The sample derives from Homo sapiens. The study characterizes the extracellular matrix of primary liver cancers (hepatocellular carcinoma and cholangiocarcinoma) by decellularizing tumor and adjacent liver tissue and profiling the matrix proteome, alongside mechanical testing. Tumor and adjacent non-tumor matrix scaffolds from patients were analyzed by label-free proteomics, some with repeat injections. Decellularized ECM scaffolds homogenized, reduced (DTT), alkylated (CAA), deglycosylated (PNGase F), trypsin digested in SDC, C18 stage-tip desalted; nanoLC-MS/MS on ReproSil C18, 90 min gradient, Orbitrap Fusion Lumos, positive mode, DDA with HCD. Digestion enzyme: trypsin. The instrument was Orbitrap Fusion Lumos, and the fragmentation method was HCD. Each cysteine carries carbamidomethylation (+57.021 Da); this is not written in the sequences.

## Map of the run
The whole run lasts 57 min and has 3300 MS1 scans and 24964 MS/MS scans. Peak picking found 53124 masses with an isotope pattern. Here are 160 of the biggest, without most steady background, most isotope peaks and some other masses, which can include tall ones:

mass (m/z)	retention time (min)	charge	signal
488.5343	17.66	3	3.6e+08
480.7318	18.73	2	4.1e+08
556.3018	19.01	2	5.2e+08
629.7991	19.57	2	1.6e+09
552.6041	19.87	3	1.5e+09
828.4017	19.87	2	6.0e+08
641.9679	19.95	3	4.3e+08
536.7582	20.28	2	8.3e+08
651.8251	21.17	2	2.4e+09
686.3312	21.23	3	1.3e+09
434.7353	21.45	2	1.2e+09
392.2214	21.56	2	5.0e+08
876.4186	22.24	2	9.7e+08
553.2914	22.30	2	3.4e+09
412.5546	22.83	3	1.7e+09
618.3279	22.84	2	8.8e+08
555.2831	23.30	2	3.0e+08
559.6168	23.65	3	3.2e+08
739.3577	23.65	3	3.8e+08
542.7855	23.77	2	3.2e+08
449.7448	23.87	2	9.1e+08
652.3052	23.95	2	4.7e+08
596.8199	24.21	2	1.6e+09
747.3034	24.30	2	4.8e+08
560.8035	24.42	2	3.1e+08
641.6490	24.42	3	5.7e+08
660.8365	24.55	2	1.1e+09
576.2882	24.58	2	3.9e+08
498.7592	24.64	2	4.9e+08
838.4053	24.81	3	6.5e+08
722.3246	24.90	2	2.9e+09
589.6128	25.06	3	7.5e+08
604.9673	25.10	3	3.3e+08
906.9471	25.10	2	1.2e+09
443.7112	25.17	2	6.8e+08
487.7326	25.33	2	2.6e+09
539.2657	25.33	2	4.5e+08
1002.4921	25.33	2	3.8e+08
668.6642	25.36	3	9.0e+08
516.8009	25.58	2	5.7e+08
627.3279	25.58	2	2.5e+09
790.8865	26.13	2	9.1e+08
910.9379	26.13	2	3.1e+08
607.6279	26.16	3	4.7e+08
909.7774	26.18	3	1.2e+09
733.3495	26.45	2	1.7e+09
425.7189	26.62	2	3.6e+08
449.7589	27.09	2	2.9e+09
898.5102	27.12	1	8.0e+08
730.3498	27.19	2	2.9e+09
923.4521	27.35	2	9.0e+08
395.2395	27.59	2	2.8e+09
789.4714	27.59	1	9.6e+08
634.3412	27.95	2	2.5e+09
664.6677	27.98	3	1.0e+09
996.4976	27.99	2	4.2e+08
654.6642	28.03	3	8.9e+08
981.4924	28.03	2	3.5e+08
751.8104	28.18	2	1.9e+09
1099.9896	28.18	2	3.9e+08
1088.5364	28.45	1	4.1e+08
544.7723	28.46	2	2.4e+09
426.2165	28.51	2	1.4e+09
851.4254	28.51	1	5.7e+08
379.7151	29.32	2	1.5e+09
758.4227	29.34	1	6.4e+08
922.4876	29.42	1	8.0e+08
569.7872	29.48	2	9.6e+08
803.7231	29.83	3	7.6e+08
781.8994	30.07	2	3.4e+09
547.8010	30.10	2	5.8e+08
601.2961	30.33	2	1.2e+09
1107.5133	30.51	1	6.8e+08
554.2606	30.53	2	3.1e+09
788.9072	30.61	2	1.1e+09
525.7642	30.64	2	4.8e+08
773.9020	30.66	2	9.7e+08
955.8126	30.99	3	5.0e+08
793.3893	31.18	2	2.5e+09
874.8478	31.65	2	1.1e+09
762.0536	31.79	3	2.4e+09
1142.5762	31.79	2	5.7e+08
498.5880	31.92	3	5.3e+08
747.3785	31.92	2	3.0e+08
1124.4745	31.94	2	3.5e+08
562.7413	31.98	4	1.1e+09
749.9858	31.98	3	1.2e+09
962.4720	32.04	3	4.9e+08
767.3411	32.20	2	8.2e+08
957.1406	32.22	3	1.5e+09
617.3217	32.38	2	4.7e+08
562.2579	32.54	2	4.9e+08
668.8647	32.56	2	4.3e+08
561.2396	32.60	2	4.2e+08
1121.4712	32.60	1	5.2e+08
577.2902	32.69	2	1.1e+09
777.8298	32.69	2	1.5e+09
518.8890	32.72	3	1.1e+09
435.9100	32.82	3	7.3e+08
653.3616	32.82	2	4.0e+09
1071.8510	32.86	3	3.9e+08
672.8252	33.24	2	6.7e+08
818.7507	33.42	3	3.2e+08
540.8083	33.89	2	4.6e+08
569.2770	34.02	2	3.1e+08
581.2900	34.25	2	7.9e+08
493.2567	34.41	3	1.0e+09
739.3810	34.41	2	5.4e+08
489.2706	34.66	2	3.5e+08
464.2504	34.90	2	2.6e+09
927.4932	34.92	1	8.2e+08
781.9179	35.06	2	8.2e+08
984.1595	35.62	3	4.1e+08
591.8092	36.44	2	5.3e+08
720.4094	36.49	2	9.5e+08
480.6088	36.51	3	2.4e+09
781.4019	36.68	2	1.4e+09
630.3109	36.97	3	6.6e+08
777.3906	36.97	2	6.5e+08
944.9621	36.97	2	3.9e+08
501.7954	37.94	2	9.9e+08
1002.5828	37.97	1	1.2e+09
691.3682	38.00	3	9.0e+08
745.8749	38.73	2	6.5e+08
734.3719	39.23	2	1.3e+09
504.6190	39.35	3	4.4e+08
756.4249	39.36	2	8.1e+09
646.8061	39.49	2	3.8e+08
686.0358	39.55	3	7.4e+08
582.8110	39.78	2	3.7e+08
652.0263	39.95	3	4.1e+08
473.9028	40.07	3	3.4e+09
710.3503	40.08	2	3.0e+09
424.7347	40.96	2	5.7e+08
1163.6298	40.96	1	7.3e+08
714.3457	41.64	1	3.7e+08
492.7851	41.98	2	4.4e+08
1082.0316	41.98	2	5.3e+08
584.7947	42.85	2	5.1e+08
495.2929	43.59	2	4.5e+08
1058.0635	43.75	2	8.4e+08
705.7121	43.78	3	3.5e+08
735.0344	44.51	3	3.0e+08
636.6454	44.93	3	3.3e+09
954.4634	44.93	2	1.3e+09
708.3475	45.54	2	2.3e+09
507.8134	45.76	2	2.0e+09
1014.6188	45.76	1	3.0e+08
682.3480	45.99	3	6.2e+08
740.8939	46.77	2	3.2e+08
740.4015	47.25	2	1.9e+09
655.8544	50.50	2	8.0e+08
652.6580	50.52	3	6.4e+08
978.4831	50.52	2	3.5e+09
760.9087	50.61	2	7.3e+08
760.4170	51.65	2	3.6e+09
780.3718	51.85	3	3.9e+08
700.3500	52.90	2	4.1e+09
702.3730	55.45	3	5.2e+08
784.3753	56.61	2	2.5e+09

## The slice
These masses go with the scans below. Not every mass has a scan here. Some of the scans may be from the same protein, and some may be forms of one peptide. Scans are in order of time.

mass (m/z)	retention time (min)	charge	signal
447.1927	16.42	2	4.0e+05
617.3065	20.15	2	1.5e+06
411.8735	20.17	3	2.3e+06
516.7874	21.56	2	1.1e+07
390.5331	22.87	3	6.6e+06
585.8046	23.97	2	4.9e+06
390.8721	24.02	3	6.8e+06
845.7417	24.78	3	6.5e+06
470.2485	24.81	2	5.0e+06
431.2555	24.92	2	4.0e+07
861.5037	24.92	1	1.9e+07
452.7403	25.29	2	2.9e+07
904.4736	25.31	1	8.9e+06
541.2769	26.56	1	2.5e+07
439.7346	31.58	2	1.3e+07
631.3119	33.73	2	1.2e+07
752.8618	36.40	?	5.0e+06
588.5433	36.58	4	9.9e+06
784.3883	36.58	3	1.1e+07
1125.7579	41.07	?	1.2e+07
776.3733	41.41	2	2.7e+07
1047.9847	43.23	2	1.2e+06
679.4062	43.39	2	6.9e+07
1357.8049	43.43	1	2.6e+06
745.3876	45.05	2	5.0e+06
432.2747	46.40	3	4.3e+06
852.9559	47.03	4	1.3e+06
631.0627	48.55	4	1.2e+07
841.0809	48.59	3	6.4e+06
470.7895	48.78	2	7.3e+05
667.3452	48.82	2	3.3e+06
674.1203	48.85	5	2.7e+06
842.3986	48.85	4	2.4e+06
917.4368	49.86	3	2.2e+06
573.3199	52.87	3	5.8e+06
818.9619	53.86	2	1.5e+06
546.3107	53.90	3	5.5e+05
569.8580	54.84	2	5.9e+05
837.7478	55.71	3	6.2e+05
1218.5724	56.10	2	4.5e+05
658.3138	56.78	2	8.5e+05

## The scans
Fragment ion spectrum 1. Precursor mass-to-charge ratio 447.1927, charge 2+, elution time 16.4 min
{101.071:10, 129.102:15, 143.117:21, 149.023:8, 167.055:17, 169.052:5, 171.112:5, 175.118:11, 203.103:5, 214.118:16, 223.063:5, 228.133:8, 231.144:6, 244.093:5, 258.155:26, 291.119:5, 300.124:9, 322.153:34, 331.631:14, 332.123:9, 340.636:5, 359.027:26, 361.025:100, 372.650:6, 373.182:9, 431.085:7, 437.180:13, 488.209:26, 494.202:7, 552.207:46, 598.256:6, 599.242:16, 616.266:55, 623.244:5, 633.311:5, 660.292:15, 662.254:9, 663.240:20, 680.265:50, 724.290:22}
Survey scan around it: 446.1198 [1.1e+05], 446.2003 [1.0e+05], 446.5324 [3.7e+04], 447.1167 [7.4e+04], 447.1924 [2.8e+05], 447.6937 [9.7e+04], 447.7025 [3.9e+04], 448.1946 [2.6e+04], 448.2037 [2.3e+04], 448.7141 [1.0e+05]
Call: GGVQDDM(ox)R
Confidence: near certain
Protein: Aldehyde dehydrogenase X, mitochondrial (ALDH1B1, P30837)
Peak labels: imm. Q (101.07) | y1 (175.12) | b3 (214.12) | y2-CH4SO (258.16) | y2 (322.15) | y5-H2O^2 (331.63) | y5-NH3^2 (332.12) | y5^2 (340.64) | y3-CH4SO (373.18) | y3 (437.18) | y4-CH4SO (488.21) | y4 (552.21) | y5-CH4SO (616.27) | y5-H2O (662.25) | y5-NH3 (663.24) | y5 (680.27)

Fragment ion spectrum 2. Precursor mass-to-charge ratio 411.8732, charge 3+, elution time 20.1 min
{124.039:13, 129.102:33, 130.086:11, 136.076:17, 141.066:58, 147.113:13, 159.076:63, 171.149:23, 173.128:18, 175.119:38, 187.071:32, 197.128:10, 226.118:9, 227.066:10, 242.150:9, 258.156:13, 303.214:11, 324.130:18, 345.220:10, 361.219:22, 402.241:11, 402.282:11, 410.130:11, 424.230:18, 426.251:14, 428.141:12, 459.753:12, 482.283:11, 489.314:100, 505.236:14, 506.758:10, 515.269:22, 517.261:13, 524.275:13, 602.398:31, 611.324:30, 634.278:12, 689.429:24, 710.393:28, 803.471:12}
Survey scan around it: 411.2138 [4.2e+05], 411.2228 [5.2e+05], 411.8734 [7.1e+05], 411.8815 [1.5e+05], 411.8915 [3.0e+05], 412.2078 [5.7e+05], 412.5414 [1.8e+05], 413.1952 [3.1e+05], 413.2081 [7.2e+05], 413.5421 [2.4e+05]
Call: GEEDNSLSVRK
Confidence: near certain
Protein: CD82 antigen (CD82, P27701)
Peak labels: y1-H2O (129.10) | y1-NH3 (130.09) | y1 (147.11) | a2 (159.08) | b2 (187.07) | y2 (303.21) | y6^2 (345.22) | y7^2 (402.24) | y3 (402.28) | y8^2 (459.75) | y4 (489.31) | y9-H2O^2 (515.27) | y9^2 (524.28) | y5 (602.40) | y6 (689.43) | y7 (803.47)

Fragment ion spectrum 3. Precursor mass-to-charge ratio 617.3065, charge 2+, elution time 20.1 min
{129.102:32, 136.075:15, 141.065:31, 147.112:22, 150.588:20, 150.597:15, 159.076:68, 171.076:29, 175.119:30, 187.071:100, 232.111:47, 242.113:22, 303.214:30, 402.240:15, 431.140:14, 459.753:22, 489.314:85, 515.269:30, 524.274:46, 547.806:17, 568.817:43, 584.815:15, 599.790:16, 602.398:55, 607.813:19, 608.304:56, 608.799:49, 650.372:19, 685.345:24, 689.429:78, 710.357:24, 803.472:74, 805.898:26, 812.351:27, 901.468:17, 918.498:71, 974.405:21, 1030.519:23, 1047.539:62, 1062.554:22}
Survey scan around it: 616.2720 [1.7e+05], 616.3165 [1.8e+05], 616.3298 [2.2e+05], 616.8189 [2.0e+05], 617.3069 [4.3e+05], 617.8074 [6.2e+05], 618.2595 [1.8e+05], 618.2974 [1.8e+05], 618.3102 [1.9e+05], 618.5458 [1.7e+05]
Same neutral mass as scan 2, at another charge and at about the same time. Shared peaks include that scan's y2, y4, y5, y6, y7, y7^2, y8^2 and y9^2.
Call: GEEDNSLSVRK
Confidence: near certain
Protein: CD82 antigen (CD82, P27701)
Peak labels: y1-H2O (129.10) | y1 (147.11) | a2 (159.08) | b2 (187.07) | y2 (303.21) | y7^2 (402.24) | b4 (431.14) | y8^2 (459.75) | y4 (489.31) | y9-H2O^2 (515.27) | y9^2 (524.27) | y5 (602.40) | parent-H2O^2 (608.30) | parent-NH3^2 (608.80) | y6 (689.43) | y7 (803.47) | y8-NH3 (901.47) | y8 (918.50) | y9-NH3 (1030.52) | y9 (1047.54)

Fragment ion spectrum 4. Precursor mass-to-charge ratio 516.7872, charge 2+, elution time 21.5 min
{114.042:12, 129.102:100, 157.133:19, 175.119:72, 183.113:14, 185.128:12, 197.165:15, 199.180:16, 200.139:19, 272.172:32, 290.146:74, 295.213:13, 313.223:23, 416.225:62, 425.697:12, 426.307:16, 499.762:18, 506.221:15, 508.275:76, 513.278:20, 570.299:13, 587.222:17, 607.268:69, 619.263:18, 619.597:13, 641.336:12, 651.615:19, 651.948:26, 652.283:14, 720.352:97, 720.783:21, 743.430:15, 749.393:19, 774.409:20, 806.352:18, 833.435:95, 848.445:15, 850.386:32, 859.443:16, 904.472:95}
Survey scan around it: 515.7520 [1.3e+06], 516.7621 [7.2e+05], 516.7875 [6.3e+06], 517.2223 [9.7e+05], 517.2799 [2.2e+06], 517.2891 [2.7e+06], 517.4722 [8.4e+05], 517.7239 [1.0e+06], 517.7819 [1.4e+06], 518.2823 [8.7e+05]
Call: KAILTTDDR
Confidence: near certain
Protein: Flavin-containing monooxygenase 5 (FMO5, P49326)
Peak labels: int AI-CO (157.13) | y1 (175.12) | b2-NH3 (183.11) | int AI (185.13) | b2 (200.14) | y2 (290.15) | b3-H2O (295.21) | b3 (313.22) | b4 (426.31) | y4 (506.22) | parent-NH3^2 (508.28) | y5 (607.27) | y6 (720.35) | b7 (743.43) | y7 (833.44) | y8 (904.47)
Likely interfering peptide: QRVEQFAR, 2+, precursor 517.28. Ions: b4 (513.28) | b5 (641.34) | y6 (749.39) | b7 (859.44)

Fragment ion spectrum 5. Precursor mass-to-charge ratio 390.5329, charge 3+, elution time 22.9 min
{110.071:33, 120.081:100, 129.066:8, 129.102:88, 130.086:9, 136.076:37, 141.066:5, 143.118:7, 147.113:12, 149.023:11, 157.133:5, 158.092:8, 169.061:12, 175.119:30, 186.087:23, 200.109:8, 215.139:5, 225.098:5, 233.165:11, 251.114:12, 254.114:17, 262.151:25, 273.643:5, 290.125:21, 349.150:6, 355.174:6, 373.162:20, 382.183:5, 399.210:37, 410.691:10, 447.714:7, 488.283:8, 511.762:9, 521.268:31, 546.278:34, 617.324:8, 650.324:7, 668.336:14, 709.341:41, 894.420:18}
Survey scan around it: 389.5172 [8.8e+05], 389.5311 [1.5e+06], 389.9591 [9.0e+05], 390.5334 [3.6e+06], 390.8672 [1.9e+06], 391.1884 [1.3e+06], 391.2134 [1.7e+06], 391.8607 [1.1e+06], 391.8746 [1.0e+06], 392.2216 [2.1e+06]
Call: FKGQYFHSR
Confidence: near certain
Protein: Flavin-containing monooxygenase 5 (FMO5, P49326) (or a close relative)
Peak labels: imm. H (110.07) | imm. F (120.08) | imm. Y (136.08) | y1-NH3 (158.09) | y1 (175.12) | int GQ (186.09) | y3^2 (200.11) | int HS (225.10) | y2 (262.15) | y4^2 (273.64) | int GQY (349.15) | y5^2 (355.17) | y3-NH3 (382.18) | y3 (399.21) | y6-NH3^2 (410.69) | y7^2 (447.71) | y8^2 (511.76) | y4 (546.28) | y5 (709.34) | y7 (894.42)

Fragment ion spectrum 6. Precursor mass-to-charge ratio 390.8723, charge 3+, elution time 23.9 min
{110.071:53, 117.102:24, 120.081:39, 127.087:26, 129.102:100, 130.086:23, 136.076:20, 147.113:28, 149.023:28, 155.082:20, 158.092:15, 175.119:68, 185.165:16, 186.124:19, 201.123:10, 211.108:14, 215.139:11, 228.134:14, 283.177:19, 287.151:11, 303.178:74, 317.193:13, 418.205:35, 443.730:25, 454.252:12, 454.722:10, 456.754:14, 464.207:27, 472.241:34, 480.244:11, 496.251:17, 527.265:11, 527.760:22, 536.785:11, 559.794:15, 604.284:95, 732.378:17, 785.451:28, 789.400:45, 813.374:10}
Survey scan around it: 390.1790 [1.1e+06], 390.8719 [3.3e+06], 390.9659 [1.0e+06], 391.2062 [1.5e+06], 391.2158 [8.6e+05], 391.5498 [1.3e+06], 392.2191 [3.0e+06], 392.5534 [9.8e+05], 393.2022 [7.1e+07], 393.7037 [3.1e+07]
Call: VQGPGKWDGAR
Confidence: near certain
Protein: Flavin-containing monooxygenase 5 (FMO5, P49326)
Peak labels: int GP-CO (127.09) | int GP (155.08) | y1-NH3 (158.09) | y1 (175.12) | int GK (186.12) | b2-NH3 (211.11) | b2 (228.13) | int PGK (283.18) | y3 (303.18) | y4 (418.21) | y8^2 (443.73) | y9^2 (472.24) | y10-H2O^2 (527.27) | y10-NH3^2 (527.76) | y5 (604.28) | y6 (732.38) | y7 (789.40)

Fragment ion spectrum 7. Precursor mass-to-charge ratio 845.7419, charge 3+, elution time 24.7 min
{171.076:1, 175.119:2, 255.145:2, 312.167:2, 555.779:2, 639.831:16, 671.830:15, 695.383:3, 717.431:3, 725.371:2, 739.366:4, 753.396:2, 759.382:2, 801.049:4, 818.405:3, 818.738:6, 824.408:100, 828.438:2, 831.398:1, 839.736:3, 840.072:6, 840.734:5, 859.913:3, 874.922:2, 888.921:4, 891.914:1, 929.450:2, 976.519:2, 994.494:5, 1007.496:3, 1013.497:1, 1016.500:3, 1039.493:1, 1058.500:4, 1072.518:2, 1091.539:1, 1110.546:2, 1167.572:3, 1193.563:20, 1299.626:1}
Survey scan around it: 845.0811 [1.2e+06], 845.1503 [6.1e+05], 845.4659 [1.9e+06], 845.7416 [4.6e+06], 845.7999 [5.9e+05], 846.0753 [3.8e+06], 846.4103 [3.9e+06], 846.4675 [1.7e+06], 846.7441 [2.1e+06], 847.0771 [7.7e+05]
Call: not identified

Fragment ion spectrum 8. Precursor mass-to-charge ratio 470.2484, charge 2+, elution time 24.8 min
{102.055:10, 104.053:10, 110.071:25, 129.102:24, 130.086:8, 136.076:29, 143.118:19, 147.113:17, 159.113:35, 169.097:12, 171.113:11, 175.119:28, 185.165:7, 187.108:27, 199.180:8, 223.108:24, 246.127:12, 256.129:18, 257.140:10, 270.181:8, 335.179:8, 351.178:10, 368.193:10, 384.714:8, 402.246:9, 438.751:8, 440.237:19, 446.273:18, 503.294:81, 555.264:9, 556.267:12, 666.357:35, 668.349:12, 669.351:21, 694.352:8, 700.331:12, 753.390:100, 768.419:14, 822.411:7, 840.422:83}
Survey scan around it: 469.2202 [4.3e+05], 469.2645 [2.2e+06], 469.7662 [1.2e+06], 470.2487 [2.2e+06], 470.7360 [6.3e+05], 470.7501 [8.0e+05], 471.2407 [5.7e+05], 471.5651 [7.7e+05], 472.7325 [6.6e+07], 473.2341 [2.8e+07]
Call: VSSYGGTLR
Confidence: near certain
Protein: Laminin subunit alpha-5 (LAMA5, O15230)
Peak labels: imm. Y (136.08) | a2 (159.11) | b2-H2O (169.10) | y1 (175.12) | b2 (187.11) | b3-H2O (256.13) | y7-H2O^2 (368.19) | y4 (446.27) | y5 (503.29) | y6 (666.36) | y7 (753.39) | y8-H2O (822.41) | y8 (840.42)

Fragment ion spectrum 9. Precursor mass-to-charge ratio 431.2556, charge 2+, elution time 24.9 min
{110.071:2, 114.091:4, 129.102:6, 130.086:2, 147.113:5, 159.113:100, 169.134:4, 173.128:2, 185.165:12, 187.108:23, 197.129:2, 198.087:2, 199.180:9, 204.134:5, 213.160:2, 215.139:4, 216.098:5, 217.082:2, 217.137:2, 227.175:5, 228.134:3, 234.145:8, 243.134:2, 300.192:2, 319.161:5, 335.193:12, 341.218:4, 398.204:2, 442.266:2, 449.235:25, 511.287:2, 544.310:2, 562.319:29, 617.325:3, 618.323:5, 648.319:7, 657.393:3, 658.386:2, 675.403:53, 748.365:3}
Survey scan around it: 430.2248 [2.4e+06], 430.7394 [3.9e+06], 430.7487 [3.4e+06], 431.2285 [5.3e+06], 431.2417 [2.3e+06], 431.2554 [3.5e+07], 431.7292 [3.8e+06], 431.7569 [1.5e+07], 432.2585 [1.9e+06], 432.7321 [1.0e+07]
Call: SVIINTSK
Confidence: near certain
Protein: Flavin-containing monooxygenase 5 (FMO5, P49326)
Peak labels: y1-H2O (129.10) | y1-NH3 (130.09) | y1 (147.11) | a2 (159.11) | int VI-CO (185.17) | b2 (187.11) | int NT-H2O (198.09) | int II-CO (199.18) | int VI (213.16) | int NT (216.10) | int II (227.18) | int IN (228.13) | y2 (234.15) | b3 (300.19) | y3 (335.19) | int IIN (341.22) | int IINT (442.27) | y4 (449.24) | y5-H2O (544.31) | y5 (562.32) | y6-H2O (657.39) | y6 (675.40)

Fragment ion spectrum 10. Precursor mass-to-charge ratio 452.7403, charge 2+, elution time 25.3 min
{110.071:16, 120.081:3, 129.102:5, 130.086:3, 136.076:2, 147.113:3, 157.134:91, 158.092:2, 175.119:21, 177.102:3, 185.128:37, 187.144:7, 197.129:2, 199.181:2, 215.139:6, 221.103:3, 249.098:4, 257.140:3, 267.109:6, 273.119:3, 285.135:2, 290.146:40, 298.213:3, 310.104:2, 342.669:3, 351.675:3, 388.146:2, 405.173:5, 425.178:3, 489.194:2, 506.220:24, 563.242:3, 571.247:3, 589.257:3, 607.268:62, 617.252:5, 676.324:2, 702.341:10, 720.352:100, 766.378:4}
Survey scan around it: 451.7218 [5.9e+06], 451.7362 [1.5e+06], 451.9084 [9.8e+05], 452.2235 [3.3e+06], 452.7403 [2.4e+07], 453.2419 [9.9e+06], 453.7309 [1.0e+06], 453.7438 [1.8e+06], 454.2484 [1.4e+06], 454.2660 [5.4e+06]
Compared with scan 4, this peptide measures about 128.09 Da lighter. Shared peaks include scan 4's y1, y2, y4, y5 and y6. Shifted by that mass: scan 4's b3 to 185.13 (b2 here), b4 to 298.21 (b3 here).
Call: AILTTDDR
Confidence: near certain
Protein: Flavin-containing monooxygenase 5 (FMO5, P49326)
Peak labels: a2 (157.13) | y1-NH3 (158.09) | y1 (175.12) | b2 (185.13) | int LT-CO (187.14) | int LT-H2O (197.13) | int LT (215.14) | y2-NH3 (273.12) | y2 (290.15) | b3 (298.21) | y6-H2O^2 (351.68) | y3-NH3 (388.15) | y3 (405.17) | y4-NH3 (489.19) | y4 (506.22) | y5-H2O (589.26) | y5 (607.27) | y6-H2O (702.34) | y6 (720.35)

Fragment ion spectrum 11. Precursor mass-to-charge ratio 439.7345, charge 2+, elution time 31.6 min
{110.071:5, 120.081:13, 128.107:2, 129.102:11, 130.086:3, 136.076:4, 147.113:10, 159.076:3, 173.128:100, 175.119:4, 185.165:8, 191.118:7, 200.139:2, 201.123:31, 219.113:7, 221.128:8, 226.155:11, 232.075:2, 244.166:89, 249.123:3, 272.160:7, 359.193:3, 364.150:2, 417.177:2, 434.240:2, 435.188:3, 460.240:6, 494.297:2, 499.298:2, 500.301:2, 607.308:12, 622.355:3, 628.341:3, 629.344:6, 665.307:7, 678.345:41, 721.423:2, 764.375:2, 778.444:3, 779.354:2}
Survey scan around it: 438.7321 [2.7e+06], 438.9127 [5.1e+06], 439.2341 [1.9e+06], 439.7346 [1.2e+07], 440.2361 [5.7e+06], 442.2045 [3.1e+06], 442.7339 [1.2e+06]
Call: SLAFTDPK
Confidence: near certain
Protein: Flavin-containing monooxygenase 5 (FMO5, P49326)
Peak labels: imm. F (120.08) | y1-H2O (129.10) | y1-NH3 (130.09) | y1 (147.11) | a2 (173.13) | int AF-CO (191.12) | b2 (201.12) | int AF (219.11) | int FT-CO (221.13) | y2-H2O (226.16) | y2 (244.17) | int FT (249.12) | b3 (272.16) | y3 (359.19) | int FTD (364.15) | int AFTD (435.19) | y4 (460.24) | y5 (607.31) | y6 (678.35)

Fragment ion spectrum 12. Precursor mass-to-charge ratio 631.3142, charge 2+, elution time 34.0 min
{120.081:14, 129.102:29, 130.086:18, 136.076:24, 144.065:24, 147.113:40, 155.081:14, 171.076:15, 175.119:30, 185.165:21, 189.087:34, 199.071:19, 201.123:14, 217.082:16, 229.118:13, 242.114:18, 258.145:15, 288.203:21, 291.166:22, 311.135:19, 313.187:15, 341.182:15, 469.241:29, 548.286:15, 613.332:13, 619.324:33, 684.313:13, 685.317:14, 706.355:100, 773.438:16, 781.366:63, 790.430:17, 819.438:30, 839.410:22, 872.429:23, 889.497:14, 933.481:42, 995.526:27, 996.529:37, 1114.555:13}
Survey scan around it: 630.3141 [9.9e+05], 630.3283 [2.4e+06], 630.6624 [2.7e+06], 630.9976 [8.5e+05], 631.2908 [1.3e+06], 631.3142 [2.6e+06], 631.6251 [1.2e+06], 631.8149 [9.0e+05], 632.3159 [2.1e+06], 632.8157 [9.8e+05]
Call: EAQNLSAMEIR
Confidence: near certain
Protein: Isoleucine--tRNA ligase, mitochondrial (IARS2, Q9NSE4)
Peak labels: y1 (175.12) | y2 (288.20) | b3-H2O (311.14) | y4 (548.29) | y5 (619.32) | y6 (706.36) | y7 (819.44) | y8 (933.48)

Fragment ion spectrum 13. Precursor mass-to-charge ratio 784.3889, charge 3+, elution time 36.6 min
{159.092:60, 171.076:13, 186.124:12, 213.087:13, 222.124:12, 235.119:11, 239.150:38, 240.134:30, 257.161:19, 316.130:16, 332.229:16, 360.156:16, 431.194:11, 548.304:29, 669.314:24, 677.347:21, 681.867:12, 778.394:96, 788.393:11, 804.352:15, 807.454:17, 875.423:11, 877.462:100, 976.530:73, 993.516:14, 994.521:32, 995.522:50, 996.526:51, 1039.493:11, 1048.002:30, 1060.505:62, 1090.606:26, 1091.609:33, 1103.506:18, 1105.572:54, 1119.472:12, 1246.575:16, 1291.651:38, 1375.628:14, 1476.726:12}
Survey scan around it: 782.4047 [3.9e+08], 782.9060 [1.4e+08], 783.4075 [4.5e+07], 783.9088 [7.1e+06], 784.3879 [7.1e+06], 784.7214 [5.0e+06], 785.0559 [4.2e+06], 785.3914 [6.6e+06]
Call: KQPDFATSGQWEVVTESEGKK
Confidence: near certain
Protein: Flavin-containing monooxygenase 5 (FMO5, P49326)
Peak labels: imm. W (159.09) | int GK (186.12) | int PD (213.09) | b2-H2O (239.15) | b2-NH3 (240.13) | b2 (257.16) | int WE (316.13) | y3 (332.23) | int PDF (360.16) | int PDFA (431.19) | y5 (548.30) | y6 (677.35) | y7 (778.39) | b7 (788.39) | b8 (875.42) | y8 (877.46) | y9 (976.53) | y19-NH3^2 (1039.49) | y19^2 (1048.00) | b10 (1060.51) | y10 (1105.57) | b11 (1246.58) | y11 (1291.65) | b12 (1375.63) | y13 (1476.73)

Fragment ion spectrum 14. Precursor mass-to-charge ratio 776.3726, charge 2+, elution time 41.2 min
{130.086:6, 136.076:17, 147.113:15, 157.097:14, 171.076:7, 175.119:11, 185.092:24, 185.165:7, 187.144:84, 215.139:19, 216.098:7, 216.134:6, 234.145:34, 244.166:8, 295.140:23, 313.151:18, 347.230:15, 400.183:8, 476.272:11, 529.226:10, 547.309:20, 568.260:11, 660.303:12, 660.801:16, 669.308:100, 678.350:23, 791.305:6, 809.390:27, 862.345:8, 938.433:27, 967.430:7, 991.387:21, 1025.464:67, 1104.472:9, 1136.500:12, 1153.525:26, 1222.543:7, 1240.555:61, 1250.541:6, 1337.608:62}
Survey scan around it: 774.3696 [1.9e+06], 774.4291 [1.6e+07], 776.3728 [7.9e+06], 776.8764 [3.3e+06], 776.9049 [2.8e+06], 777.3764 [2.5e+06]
Call: TLPSQSEMMAEISK
Confidence: near certain
Protein: Flavin-containing monooxygenase 5 (FMO5, P49326)
Peak labels: y1-NH3 (130.09) | y1 (147.11) | int PS-CO (157.10) | int PS (185.09) | a2 (187.14) | b2 (215.14) | int SQ (216.10) | y2-H2O (216.13) | y2 (234.15) | int PSQ-H2O (295.14) | int PSQ (313.15) | y3 (347.23) | int PSQS (400.18) | y4 (476.27) | int PSQSE (529.23) | y5 (547.31) | y10-H2O^2 (568.26) | y12-H2O^2 (660.30) | y12-NH3^2 (660.80) | y12^2 (669.31) | y6 (678.35) | y7 (809.39) | y8 (938.43) | y9 (1025.46) | y10-NH3 (1136.50) | y10 (1153.53) | y11-H2O (1222.54) | y11 (1240.56) | y12 (1337.61)

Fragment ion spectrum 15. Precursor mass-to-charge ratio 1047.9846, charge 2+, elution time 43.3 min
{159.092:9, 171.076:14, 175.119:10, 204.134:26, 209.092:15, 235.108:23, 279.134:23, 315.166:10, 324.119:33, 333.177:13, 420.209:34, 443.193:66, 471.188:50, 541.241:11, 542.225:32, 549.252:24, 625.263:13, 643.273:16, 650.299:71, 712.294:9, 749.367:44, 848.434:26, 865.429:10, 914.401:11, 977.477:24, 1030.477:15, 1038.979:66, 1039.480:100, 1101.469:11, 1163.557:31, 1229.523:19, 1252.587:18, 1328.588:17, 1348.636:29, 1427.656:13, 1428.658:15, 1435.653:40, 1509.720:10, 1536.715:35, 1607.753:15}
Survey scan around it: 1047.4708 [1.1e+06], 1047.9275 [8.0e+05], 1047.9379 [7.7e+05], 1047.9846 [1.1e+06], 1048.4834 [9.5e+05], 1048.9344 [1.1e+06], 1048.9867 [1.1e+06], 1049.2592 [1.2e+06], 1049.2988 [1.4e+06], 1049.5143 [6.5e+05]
Call: QPDFATSGQWEVVTESEGK
Confidence: near certain
Protein: Flavin-containing monooxygenase 5 (FMO5, P49326)
Peak labels: imm. W (159.09) | y2 (204.13) | b2-NH3 (209.09) | y3-H2O (315.17) | b3-NH3 (324.12) | y3 (333.18) | y4 (420.21) | b4-NH3 (471.19) | b5-H2O (541.24) | b5-NH3 (542.23) | y5 (549.25) | b6-NH3 (643.27) | y6 (650.30) | y7 (749.37) | y8 (848.43) | b9-H2O (914.40) | y9 (977.48) | parent-H2O^2 (1038.98) | parent-H2O^2 13C (1039.48) | b10-NH3 (1101.47) | y10 (1163.56) | b11-H2O (1229.52) | b12-H2O (1328.59) | y12 (1348.64) | b13-H2O (1427.66) | b13-H2O 13C (1428.66) | y14 (1536.72) | y15 (1607.75)

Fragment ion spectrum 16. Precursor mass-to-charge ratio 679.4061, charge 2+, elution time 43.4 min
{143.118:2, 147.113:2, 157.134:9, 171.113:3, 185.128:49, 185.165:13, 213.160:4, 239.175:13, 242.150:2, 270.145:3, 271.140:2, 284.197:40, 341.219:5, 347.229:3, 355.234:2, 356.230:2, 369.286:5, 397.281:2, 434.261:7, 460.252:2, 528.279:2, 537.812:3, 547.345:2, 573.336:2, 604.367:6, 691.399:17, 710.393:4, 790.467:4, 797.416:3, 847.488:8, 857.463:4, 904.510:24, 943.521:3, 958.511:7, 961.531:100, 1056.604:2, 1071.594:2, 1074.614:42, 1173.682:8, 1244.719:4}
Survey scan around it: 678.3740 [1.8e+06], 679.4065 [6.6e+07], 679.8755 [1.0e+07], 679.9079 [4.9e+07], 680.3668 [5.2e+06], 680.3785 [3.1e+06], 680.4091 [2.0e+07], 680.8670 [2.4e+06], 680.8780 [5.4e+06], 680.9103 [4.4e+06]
Call: IAVIGGGVSGLSSIK
Confidence: near certain
Protein: Flavin-containing monooxygenase 5 (FMO5, P49326)
Peak labels: int AV-CO (143.12) | y1 (147.11) | a2 (157.13) | int AV (171.11) | b2 (185.13) | int VI-CO (185.17) | int VI (213.16) | int GGGV (271.14) | b3 (284.20) | int AVIG (341.22) | y3 (347.23) | a4 (369.29) | b4 (397.28) | y4 (434.26) | y12^2 (537.81) | y5 (547.35) | y6 (604.37) | y7 (691.40) | y8 (790.47) | y9 (847.49) | y10 (904.51) | y11-H2O (943.52) | y11 (961.53) | y12-H2O (1056.60) | y12 (1074.61) | y13 (1173.68) | y14 (1244.72)

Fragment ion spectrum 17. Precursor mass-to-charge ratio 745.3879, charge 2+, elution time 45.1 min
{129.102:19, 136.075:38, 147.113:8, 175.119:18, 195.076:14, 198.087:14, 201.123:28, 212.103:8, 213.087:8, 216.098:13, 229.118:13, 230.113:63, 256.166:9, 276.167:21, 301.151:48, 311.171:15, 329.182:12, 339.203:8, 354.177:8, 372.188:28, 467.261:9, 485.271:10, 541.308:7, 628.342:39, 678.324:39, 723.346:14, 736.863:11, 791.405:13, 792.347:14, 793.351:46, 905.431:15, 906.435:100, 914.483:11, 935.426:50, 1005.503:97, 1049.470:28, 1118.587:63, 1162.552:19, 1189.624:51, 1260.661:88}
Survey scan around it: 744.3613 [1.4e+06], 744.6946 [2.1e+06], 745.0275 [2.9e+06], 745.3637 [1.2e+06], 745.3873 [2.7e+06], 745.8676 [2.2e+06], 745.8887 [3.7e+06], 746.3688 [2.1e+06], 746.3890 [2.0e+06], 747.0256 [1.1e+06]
Call: TQAALVLDCLETR
Confidence: near certain
Protein: Formimidoyltransferase-cyclodeaminase (FTCD, O95954)
Peak labels: y1 (175.12) | int LD-CO (201.12) | b2-H2O (212.10) | b2-NH3 (213.09) | int LD (229.12) | b2 (230.11) | int AAL (256.17) | y2 (276.17) | b3 (301.15) | b4-H2O (354.18) | b4 (372.19) | b5-H2O (467.26) | b5 (485.27) | y5 (678.32) | y6 (793.35) | y7 (906.44) | y8 (1005.50) | y9 (1118.59) | y10 (1189.62) | y11 (1260.66)

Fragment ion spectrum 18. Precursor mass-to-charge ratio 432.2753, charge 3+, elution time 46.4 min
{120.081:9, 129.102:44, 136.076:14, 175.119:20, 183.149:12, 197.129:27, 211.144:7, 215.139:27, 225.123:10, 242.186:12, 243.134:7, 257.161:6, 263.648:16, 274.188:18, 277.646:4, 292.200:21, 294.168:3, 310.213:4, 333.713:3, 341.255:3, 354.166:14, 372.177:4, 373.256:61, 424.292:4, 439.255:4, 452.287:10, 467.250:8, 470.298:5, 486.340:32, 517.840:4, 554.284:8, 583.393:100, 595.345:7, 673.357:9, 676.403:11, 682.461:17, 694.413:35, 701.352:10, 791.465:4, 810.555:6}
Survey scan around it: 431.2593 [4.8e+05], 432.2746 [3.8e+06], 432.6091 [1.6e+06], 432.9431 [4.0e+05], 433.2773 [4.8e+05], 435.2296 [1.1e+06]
Call: ELELKVPLVVR
Confidence: near certain
Protein: Succinate--CoA ligase [GDP-forming] subunit beta, mitochondrial (SUCLG2, Q96I99)
Peak labels: y1 (175.12) | int PL-CO (183.15) | int VP (197.13) | int PL (211.14) | a2 (215.14) | b2-H2O (225.12) | int LK (242.19) | b2 (243.13) | y2-NH3 (257.16) | y2 (274.19) | y5^2 (292.20) | int VPL (310.21) | int LKV (341.26) | b3-H2O (354.17) | b3 (372.18) | y3 (373.26) | b4-H2O (467.25) | int ELKV (470.30) | y4 (486.34) | y9-H2O^2 (517.84) | y5 (583.39) | b5-H2O (595.35) | y6 (682.46) | b6-H2O (694.41) | b7-H2O (791.47) | y7 (810.56)

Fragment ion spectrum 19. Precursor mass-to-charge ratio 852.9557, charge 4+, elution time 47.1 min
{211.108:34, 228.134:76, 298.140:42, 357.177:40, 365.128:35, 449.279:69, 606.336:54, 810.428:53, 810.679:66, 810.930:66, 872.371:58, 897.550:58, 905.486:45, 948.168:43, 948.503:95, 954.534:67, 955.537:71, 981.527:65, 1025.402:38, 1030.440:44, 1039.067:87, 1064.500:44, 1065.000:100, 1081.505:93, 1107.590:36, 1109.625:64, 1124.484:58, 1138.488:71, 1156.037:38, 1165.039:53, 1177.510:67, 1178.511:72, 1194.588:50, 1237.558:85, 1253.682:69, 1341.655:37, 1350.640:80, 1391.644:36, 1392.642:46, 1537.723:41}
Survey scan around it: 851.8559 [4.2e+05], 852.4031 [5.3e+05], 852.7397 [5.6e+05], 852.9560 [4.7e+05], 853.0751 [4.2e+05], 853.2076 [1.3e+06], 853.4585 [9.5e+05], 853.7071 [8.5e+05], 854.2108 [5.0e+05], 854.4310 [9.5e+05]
Call: IGPAEVESALVEHPAVAESAVVGSPDPIRGEVVK
Confidence: toss-up
Protein: Acyl-coenzyme A synthetase ACSM1, mitochondrial (ACSM1, Q08AH1), if the peptide is right
Peak labels: int PAE (298.14) | y8^2 (449.28) | y32^4 (810.43) | y32^4 13C (810.68) | y32^4 13C2 (810.93) | y8 (897.55) | y18^2 (905.49) | y28^3 (948.17) | y28^3 13C (948.50) | y20-H2O^2 (981.53) | y21^2 (1039.07) | y22^2 (1107.59) | y10 (1109.63) | y12 (1253.68)

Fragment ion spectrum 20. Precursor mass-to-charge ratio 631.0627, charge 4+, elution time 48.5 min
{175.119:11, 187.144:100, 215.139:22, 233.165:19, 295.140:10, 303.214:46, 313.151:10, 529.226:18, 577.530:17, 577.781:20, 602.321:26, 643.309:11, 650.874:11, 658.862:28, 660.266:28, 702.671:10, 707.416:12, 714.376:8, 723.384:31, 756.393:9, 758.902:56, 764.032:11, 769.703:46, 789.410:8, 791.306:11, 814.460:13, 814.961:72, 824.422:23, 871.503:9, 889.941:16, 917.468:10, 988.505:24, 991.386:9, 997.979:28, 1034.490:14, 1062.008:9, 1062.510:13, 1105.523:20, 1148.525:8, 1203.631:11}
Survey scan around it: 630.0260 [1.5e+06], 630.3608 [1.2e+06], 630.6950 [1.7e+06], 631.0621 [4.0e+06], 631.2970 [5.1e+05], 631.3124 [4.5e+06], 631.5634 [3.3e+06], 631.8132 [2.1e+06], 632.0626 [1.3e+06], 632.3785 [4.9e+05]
Call: TLPSQSEMMAEISKAQEEIDKR
Confidence: near certain
Protein: Flavin-containing monooxygenase 5 (FMO5, P49326)
Peak labels: y1 (175.12) | a2 (187.14) | b2 (215.14) | int PSQ-H2O (295.14) | y2 (303.21) | int PSQ (313.15) | int PSQSE (529.23) | y20^4 (577.53) | y20^4 13C (577.78) | y10^2 (602.32) | y11^2 (658.86) | int PSQSEM (660.27) | y12-H2O^2 (714.38) | y12^2 (723.38) | y13^2 (758.90) | y20^3 (769.70) | y6 (789.41) | y14^2 (824.42) | y15^2 (889.94) | y7 (917.47) | y8 (988.51) | y17^2 (997.98) | y18^2 (1062.01) | y18^2 13C (1062.51) | y19^2 (1105.52) | y10 (1203.63)

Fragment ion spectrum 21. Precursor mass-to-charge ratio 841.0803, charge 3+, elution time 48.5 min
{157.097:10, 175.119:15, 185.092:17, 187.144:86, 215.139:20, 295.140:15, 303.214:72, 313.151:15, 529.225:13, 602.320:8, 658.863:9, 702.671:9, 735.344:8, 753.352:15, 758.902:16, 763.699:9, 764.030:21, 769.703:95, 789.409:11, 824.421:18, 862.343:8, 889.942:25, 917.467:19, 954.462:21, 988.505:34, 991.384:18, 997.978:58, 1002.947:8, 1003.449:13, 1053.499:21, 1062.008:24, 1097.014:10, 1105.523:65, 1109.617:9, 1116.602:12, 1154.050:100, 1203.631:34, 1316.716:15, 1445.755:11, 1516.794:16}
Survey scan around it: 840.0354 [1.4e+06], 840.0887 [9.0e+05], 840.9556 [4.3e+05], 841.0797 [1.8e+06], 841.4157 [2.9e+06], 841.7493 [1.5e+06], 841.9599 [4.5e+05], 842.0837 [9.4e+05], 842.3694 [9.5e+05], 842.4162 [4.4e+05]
The same neutral mass as scan 20, at another charge and at about the same time. The peaks in common include scan 20's y11^2, y13^2, y14^2, y15^2, y17^2, y18^2, y19^2 and y20^3.
Call: TLPSQSEMMAEISKAQEEIDKR
Confidence: near certain
Protein: Flavin-containing monooxygenase 5 (FMO5, P49326)
Peak labels: int PS-CO (157.10) | y1 (175.12) | int PS (185.09) | a2 (187.14) | b2 (215.14) | int PSQ-H2O (295.14) | y2 (303.21) | int PSQ (313.15) | int PSQSE (529.23) | y10^2 (602.32) | y11^2 (658.86) | y13^2 (758.90) | y20^3 (769.70) | y6 (789.41) | y14^2 (824.42) | y15^2 (889.94) | y7 (917.47) | y16^2 (954.46) | y8 (988.51) | y17^2 (997.98) | y18-NH3^2 (1053.50) | y18^2 (1062.01) | y19-NH3^2 (1097.01) | y19^2 (1105.52) | y9 (1116.60) | y20^2 (1154.05) | y10 (1203.63) | y11 (1316.72) | y12 (1445.76) | y13 (1516.79)

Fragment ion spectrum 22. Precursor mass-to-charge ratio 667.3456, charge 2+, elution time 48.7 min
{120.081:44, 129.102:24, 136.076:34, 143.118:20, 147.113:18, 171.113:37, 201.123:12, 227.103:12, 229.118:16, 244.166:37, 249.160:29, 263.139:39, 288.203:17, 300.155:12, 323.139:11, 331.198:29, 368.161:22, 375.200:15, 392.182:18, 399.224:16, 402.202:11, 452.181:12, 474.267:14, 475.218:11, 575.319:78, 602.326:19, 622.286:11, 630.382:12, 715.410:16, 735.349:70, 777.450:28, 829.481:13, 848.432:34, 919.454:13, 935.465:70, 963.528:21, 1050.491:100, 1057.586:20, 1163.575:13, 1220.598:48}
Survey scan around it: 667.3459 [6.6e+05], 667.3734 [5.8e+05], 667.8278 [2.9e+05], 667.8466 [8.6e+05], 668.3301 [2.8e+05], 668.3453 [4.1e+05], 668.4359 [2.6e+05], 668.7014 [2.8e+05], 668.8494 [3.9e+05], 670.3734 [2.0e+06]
Call: LGLDSLCPFSPK
Confidence: near certain
Protein: Formimidoyltransferase-cyclodeaminase (FTCD, O95954)
Peak labels: imm. F (120.08) | y1-H2O (129.10) | a2 (143.12) | y1 (147.11) | b2 (171.11) | int SL (201.12) | int LD (229.12) | y2 (244.17) | y3 (331.20) | b4 (399.22) | y5 (575.32) | y6 (735.35) | y7 (848.43) | y8 (935.47) | y9 (1050.49) | y10 (1163.58) | y11 (1220.60)

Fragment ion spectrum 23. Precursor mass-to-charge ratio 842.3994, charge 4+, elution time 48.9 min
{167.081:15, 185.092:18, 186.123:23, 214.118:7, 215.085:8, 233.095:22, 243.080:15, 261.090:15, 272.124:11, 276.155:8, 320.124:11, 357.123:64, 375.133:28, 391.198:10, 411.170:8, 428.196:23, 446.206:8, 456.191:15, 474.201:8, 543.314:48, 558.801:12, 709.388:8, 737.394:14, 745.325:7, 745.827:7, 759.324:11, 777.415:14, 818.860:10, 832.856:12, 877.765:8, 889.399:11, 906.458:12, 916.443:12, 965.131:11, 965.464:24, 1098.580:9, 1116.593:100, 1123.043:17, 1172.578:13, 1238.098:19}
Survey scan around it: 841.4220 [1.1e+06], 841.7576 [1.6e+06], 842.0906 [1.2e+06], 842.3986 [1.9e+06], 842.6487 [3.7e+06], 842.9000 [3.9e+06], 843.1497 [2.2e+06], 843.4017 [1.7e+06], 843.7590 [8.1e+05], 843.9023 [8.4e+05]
Call: EMNVFDGVMVCTGHHTNAHLPLESFPGIEK
Confidence: very likely
Protein: Flavin-containing monooxygenase 5 (FMO5, P49326)
Peak labels: int NV-CO (186.12) | int NV (214.12) | a2 (233.10) | b2-H2O (243.08) | b2 (261.09) | int DGV (272.12) | y2 (276.16) | int FDG (320.12) | b3-H2O (357.12) | b3 (375.13) | a4 (446.21) | b4-H2O (456.19) | b4 (474.20) | y5 (543.31) | y10^2 (558.80) | y7 (777.42) | y24^3 (877.77) | y8 (906.46) | y26^3 (965.13) | y26^3 13C (965.46) | y10-H2O (1098.58) | y10 (1116.59) | y20^2 (1123.04) | y21^2 (1172.58) | y22^2 (1238.10)

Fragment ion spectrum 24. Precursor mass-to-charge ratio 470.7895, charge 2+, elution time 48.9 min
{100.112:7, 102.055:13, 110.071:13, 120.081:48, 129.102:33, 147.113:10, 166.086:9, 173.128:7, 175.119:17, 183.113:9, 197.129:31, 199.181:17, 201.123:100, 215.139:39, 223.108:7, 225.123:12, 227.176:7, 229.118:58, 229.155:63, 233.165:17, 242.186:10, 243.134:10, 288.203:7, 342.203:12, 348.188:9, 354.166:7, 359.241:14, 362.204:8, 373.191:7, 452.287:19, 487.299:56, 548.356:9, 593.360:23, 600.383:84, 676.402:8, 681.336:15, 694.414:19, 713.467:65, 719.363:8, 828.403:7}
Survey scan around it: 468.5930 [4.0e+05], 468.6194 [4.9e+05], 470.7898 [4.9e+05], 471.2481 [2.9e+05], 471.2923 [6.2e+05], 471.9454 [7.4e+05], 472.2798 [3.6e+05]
Call: ELELKVPL
Confidence: long shot
Protein: Succinate--CoA ligase [GDP-forming] subunit beta, mitochondrial (SUCLG2, Q96I99), if the peptide is right
Peak labels: a1 (102.06) | a2 (215.14) | b2-H2O (225.12) | y2 (229.16) | b2 (243.13) | b3-H2O (354.17) | b6-H2O (694.41)

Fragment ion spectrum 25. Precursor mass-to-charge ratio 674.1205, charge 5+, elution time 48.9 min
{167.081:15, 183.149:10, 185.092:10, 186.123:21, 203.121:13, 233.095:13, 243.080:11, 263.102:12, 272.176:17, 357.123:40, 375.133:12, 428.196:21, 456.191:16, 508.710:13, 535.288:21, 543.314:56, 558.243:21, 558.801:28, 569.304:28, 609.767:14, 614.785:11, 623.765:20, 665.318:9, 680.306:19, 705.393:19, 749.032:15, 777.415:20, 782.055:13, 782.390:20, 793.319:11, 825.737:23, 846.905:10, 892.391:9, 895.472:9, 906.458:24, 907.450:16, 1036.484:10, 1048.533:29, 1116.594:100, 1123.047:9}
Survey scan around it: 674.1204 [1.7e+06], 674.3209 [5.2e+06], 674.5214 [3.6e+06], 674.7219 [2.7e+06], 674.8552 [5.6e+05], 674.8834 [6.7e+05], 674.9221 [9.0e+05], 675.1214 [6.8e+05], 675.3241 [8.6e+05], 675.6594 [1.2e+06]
The same neutral mass as scan 23, at another charge and at about the same time. The peaks in common include scan 23's b3, y5, y7, y8, y10, y10^2 and y20^2.
Call: EMNVFDGVMVCTGHHTNAHLPLESFPGIEK
Confidence: very likely
Protein: Flavin-containing monooxygenase 5 (FMO5, P49326)
Peak labels: a2 (233.10) | b2-H2O (243.08) | int FD (263.10) | b3-H2O (357.12) | b3 (375.13) | b4-H2O (456.19) | y5 (543.31) | y10^2 (558.80) | y20^3 (749.03) | y7 (777.42) | y21^3 (782.06) | y21^3 13C (782.39) | b7 (793.32) | y22^3 (825.74) | b8 (892.39) | y16^2 (895.47) | y8 (906.46) | y10 (1116.59) | y20^2 (1123.05)

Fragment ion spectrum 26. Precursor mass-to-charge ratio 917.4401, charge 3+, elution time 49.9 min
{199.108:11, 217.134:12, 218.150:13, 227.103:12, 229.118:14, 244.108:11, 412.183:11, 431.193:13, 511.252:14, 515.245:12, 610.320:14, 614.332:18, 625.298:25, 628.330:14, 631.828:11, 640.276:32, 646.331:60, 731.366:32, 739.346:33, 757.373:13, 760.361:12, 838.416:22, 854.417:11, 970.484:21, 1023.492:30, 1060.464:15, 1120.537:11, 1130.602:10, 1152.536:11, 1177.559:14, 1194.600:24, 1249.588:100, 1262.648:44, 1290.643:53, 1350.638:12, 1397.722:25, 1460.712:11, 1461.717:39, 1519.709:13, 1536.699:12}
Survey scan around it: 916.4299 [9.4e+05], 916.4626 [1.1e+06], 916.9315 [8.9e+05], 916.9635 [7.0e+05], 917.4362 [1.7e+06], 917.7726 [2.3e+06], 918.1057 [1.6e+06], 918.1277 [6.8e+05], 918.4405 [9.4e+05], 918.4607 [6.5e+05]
Call: IDATQVEVNPFGETPEGQVVCFDAK
Confidence: near certain
Protein: Succinate--CoA ligase [GDP-forming] subunit beta, mitochondrial (SUCLG2, Q96I99)
Peak labels: int TP (199.11) | y2 (218.15) | int PE (227.10) | b2 (229.12) | int PEGQ (412.18) | int PFGE (431.19) | b5-H2O (511.25) | b6-H2O (610.32) | y11^2 (625.30) | b6 (628.33) | y5 (640.28) | y6 (739.35) | b7 (757.37) | y7 (838.42) | b9 (970.48) | y9 (1023.49) | y10 (1152.54) | y11 (1249.59) | y12 (1350.64) | y14 (1536.70)

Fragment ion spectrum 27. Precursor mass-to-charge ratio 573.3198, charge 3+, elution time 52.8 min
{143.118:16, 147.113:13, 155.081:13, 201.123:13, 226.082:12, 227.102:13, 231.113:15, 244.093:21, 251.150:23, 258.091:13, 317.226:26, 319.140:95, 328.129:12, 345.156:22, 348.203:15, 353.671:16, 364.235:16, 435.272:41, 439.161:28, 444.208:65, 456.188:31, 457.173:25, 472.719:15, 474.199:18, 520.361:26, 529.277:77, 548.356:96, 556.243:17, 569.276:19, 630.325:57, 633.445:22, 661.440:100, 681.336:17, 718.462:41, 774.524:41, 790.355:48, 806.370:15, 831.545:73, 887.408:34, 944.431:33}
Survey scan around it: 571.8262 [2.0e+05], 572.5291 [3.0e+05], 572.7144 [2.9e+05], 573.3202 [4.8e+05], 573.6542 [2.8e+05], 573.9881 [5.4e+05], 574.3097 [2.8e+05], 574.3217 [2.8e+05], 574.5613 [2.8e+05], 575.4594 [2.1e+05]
Call: LALHLLLGPCTPIHY
Confidence: near certain
Protein: Flavin-containing monooxygenase 5 (FMO5, P49326)
Peak labels: int GP (155.08) | int LH (251.15) | int PC (258.09) | y2 (319.14) | int PIH (348.20) | int LHL (364.24) | b4 (435.27) | y7^2 (444.21) | int PCTP (456.19) | y8^2 (472.72) | a5 (520.36) | y4 (529.28) | b5 (548.36) | int PCTPI (569.28) | y5 (630.33) | a6 (633.45) | b6 (661.44) | b7 (774.52) | y6 (790.36) | b8 (831.55) | y7 (887.41) | y8 (944.43)

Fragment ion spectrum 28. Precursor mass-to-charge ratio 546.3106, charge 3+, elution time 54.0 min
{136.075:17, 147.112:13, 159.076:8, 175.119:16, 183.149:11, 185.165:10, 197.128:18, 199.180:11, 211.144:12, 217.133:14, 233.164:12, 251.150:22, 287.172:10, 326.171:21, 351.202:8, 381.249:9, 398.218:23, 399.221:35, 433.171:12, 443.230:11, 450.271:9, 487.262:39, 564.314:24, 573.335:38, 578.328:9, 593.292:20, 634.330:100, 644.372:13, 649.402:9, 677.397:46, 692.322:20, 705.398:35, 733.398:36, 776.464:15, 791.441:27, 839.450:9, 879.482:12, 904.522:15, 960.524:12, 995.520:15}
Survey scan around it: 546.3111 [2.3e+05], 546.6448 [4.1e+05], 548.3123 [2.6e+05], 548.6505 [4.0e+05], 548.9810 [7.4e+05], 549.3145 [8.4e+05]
Call: AGVPPGVVNIVFGTGPR
Confidence: near certain
Protein: 2-aminomuconic semialdehyde dehydrogenase (ALDH8A1, Q9H2A2)
Peak labels: int GT (159.08) | y1 (175.12) | int VP (197.13) | int GVPP (351.20) | int PPGVV (450.27) | y5 (487.26) | int PPGVVN (564.31) | b7 (578.33) | y6 (634.33) | a8 (649.40) | b8 (677.40) | y14^2 (705.40) | y7 (733.40) | b9 (791.44) | b10 (904.52) | y9 (960.52)

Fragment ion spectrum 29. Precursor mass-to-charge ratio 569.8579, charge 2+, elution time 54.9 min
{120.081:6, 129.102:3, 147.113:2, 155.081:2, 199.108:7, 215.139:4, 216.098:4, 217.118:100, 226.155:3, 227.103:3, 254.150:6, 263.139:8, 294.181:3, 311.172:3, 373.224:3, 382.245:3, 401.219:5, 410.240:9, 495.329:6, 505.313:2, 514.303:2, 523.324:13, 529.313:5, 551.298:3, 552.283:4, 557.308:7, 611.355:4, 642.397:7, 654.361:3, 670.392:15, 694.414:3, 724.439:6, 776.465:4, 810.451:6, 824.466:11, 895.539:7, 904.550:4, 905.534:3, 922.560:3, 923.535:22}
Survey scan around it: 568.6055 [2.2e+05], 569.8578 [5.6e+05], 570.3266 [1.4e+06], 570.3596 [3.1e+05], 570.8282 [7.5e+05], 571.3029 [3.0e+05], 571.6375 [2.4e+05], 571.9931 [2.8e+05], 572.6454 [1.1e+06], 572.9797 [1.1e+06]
Call: ELELKVPLVV
Confidence: toss-up
Protein: Succinate--CoA ligase [GDP-forming] subunit beta, mitochondrial (SUCLG2, Q96I99), if the peptide is right
Peak labels: a2 (215.14) | b6-H2O (694.41) | b8-H2O (904.55) | b8-NH3 (905.53) | b8 (922.56)

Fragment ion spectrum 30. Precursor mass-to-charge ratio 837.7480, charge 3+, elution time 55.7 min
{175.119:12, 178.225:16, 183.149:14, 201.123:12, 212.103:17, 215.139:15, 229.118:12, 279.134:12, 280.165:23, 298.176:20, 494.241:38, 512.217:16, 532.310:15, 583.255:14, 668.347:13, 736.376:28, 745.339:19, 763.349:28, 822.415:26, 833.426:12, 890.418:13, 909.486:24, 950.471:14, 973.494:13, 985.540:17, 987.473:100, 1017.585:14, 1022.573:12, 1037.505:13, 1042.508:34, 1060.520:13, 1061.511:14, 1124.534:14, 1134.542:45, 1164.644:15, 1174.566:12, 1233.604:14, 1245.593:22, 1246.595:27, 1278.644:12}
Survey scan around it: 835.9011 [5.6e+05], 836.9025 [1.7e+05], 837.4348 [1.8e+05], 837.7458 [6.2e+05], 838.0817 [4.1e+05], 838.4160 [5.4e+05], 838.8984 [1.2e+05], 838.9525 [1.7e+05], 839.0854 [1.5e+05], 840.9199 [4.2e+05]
Call: GIGMGM(ox)TVPISFAVFPNEDGSLQK
Confidence: toss-up
Alternative assignments: GIGM(ox)GMTVPISFAVFPNEDGSLQK, toss-up
Protein: Heme-binding protein 1 (HEBP1, Q9NRV9)
Peak labels under the best match: int TV (201.12) | int PN (212.10) | int TVP-H2O (280.17) | int TVP (298.18) | y9^2 (494.24) | y5 (532.31) | b8-H2O (745.34) | b8 (763.35) | y8 (890.42) | b10-CH4SO (909.49) | b10 (973.49) | y9 (987.47) | b11-H2O (1042.51) | b11 (1060.52) | y10 (1134.54) | y11 (1233.60)

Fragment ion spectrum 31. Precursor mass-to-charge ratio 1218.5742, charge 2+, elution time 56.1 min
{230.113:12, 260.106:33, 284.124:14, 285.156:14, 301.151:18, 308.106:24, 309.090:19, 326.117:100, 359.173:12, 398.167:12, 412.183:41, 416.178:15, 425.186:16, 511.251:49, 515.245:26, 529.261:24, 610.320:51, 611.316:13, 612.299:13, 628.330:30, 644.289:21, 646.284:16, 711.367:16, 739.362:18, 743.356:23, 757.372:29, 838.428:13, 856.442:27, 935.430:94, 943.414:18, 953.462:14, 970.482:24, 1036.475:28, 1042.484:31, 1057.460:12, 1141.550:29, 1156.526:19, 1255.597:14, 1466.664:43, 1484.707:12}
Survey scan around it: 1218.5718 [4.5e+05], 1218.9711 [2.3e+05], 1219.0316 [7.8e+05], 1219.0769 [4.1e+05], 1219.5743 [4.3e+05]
Against scan 26, the neutral mass is about 314.16 Da lighter. The peaks in common include that scan's b6, b7 and b9. Moved by the same mass: scan 26's y5 to 326.12 (y2 here), y6 to 425.19 (y3 here), y11 to 935.43 (y8 here), y12 to 1036.48 (y9 here).
Call: IDATQVEVNPFGETPEGQVVCF
Confidence: very likely
Protein: Succinate--CoA ligase [GDP-forming] subunit beta, mitochondrial (SUCLG2, Q96I99)
Peak labels: int TQ (230.11) | int VC (260.11) | int PEG (284.12) | int GQV (285.16) | int ATQ (301.15) | y2-H2O (308.11) | y2 (326.12) | int NPF (359.17) | int PEGQ (412.18) | int DATQ (416.18) | y3 (425.19) | b5-H2O (511.25) | b5 (529.26) | b6-H2O (610.32) | b6 (628.33) | b7-H2O (739.36) | b7 (757.37) | b8-H2O (838.43) | b8 (856.44) | y8 (935.43) | b9-NH3 (953.46) | b9 (970.48) | y9 (1036.48) | y13 (1466.66)

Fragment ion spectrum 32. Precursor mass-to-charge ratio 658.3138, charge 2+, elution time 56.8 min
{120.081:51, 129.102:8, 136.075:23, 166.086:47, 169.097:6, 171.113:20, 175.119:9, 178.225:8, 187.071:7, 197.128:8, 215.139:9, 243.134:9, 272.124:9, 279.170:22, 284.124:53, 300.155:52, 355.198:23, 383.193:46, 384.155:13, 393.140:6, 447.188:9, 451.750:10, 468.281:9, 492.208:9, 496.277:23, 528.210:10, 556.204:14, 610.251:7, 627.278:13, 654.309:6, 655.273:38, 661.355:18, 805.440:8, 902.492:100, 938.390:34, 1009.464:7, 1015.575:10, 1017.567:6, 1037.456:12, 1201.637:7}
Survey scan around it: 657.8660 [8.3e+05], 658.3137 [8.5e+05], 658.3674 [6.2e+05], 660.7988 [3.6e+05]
Call: VGDYGYPADVLF
Confidence: near certain
Protein: Flavin-containing monooxygenase 5 (FMO5, P49326)
Peak labels: imm. F (120.08) | a2 (129.10) | imm. Y (136.08) | y1 (166.09) | b3 (272.12) | y2 (279.17) | int PAD (284.12) | int PADV (383.19) | int YGY (384.16) | int GDYG (393.14) | int YPAD (447.19) | b5 (492.21) | int PADVL (496.28) | a6 (627.28) | b6 (655.27) | y6 (661.36) | b9 (938.39) | a10 (1009.46) | b10 (1037.46)

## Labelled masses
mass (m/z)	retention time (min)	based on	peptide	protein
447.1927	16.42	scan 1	GGVQDDM(ox)R	ALDH1B1
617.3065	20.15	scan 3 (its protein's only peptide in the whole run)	GEEDNSLSVRK	CD82 (rests on one peptide)
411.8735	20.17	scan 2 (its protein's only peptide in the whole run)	GEEDNSLSVRK	CD82 (rests on one peptide)
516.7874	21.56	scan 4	KAILTTDDR	FMO5
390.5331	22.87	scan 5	FKGQYFHSR	FMO5 (or a close relative)
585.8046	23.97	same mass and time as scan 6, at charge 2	VQGPGKWDGAR	FMO5
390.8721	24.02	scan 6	VQGPGKWDGAR	FMO5
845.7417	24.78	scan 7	unknown	-
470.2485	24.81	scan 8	VSSYGGTLR	LAMA5
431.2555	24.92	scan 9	SVIINTSK	FMO5
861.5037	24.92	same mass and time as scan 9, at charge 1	SVIINTSK	FMO5
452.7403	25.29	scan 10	AILTTDDR	FMO5
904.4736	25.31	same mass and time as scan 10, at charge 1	AILTTDDR	FMO5
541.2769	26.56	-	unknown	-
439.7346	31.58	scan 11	SLAFTDPK	FMO5
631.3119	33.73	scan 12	EAQNLSAMEIR	IARS2
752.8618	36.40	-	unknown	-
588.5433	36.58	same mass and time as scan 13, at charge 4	KQPDFATSGQWEVVTESEGKK	FMO5
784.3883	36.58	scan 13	KQPDFATSGQWEVVTESEGKK	FMO5
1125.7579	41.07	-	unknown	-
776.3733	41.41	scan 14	TLPSQSEMMAEISK	FMO5
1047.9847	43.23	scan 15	QPDFATSGQWEVVTESEGK	FMO5
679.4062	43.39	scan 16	IAVIGGGVSGLSSIK	FMO5
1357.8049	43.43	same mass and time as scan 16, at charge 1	IAVIGGGVSGLSSIK	FMO5
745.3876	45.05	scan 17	TQAALVLDCLETR	FTCD
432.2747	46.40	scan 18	ELELKVPLVVR	SUCLG2
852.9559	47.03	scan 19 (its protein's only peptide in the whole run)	IGPAEVESALVEHPAVAESAVVGSPDPIRGEVVK (uncertain)	ACSM1, if the peptide is right (rests on one peptide)
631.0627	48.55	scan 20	TLPSQSEMMAEISKAQEEIDKR	FMO5
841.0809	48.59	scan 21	TLPSQSEMMAEISKAQEEIDKR	FMO5
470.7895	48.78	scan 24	ELELKVPL (only a guess)	SUCLG2, if the peptide is right
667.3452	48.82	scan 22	LGLDSLCPFSPK	FTCD
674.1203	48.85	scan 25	EMNVFDGVMVCTGHHTNAHLPLESFPGIEK	FMO5
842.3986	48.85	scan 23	EMNVFDGVMVCTGHHTNAHLPLESFPGIEK	FMO5
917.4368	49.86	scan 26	IDATQVEVNPFGETPEGQVVCFDAK	SUCLG2
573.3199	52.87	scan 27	LALHLLLGPCTPIHY	FMO5
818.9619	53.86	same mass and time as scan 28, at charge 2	AGVPPGVVNIVFGTGPR	ALDH8A1
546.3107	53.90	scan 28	AGVPPGVVNIVFGTGPR	ALDH8A1
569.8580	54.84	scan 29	ELELKVPLVV (uncertain)	SUCLG2, if the peptide is right
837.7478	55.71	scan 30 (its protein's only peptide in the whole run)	GIGMGM(ox)TVPISFAVFPNEDGSLQK (site uncertain)	HEBP1 (rests on one peptide)
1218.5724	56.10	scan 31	IDATQVEVNPFGETPEGQVVCF	SUCLG2
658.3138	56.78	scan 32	VGDYGYPADVLF	FMO5

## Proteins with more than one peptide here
- Scans 4, 5, 6, 9, 10, 11, 13, 14, 15, 16, 20, 21, 23, 25, 27 and 32: 14 peptides of Flavin-containing monooxygenase 5 (FMO5, P49326). These scans cover residues 6-20, 58-65, 116-175, 225-236, 398-419, 451-473 and 475-494 of its 533 residues. 1 of the peptides could also come from a close relative.
- Scans 17 and 22: 2 peptides of Formimidoyltransferase-cyclodeaminase (FTCD, O95954). These scans cover residues 307-318 and 527-539 of its 541 residues.
- Scans 18, 26 and 31: 3 peptides of Succinate--CoA ligase [GDP-forming] subunit beta, mitochondrial (SUCLG2, Q96I99). These scans cover residues 235-259 and 382-392 of its 432 residues. Scans 24 and 29 may belong here too.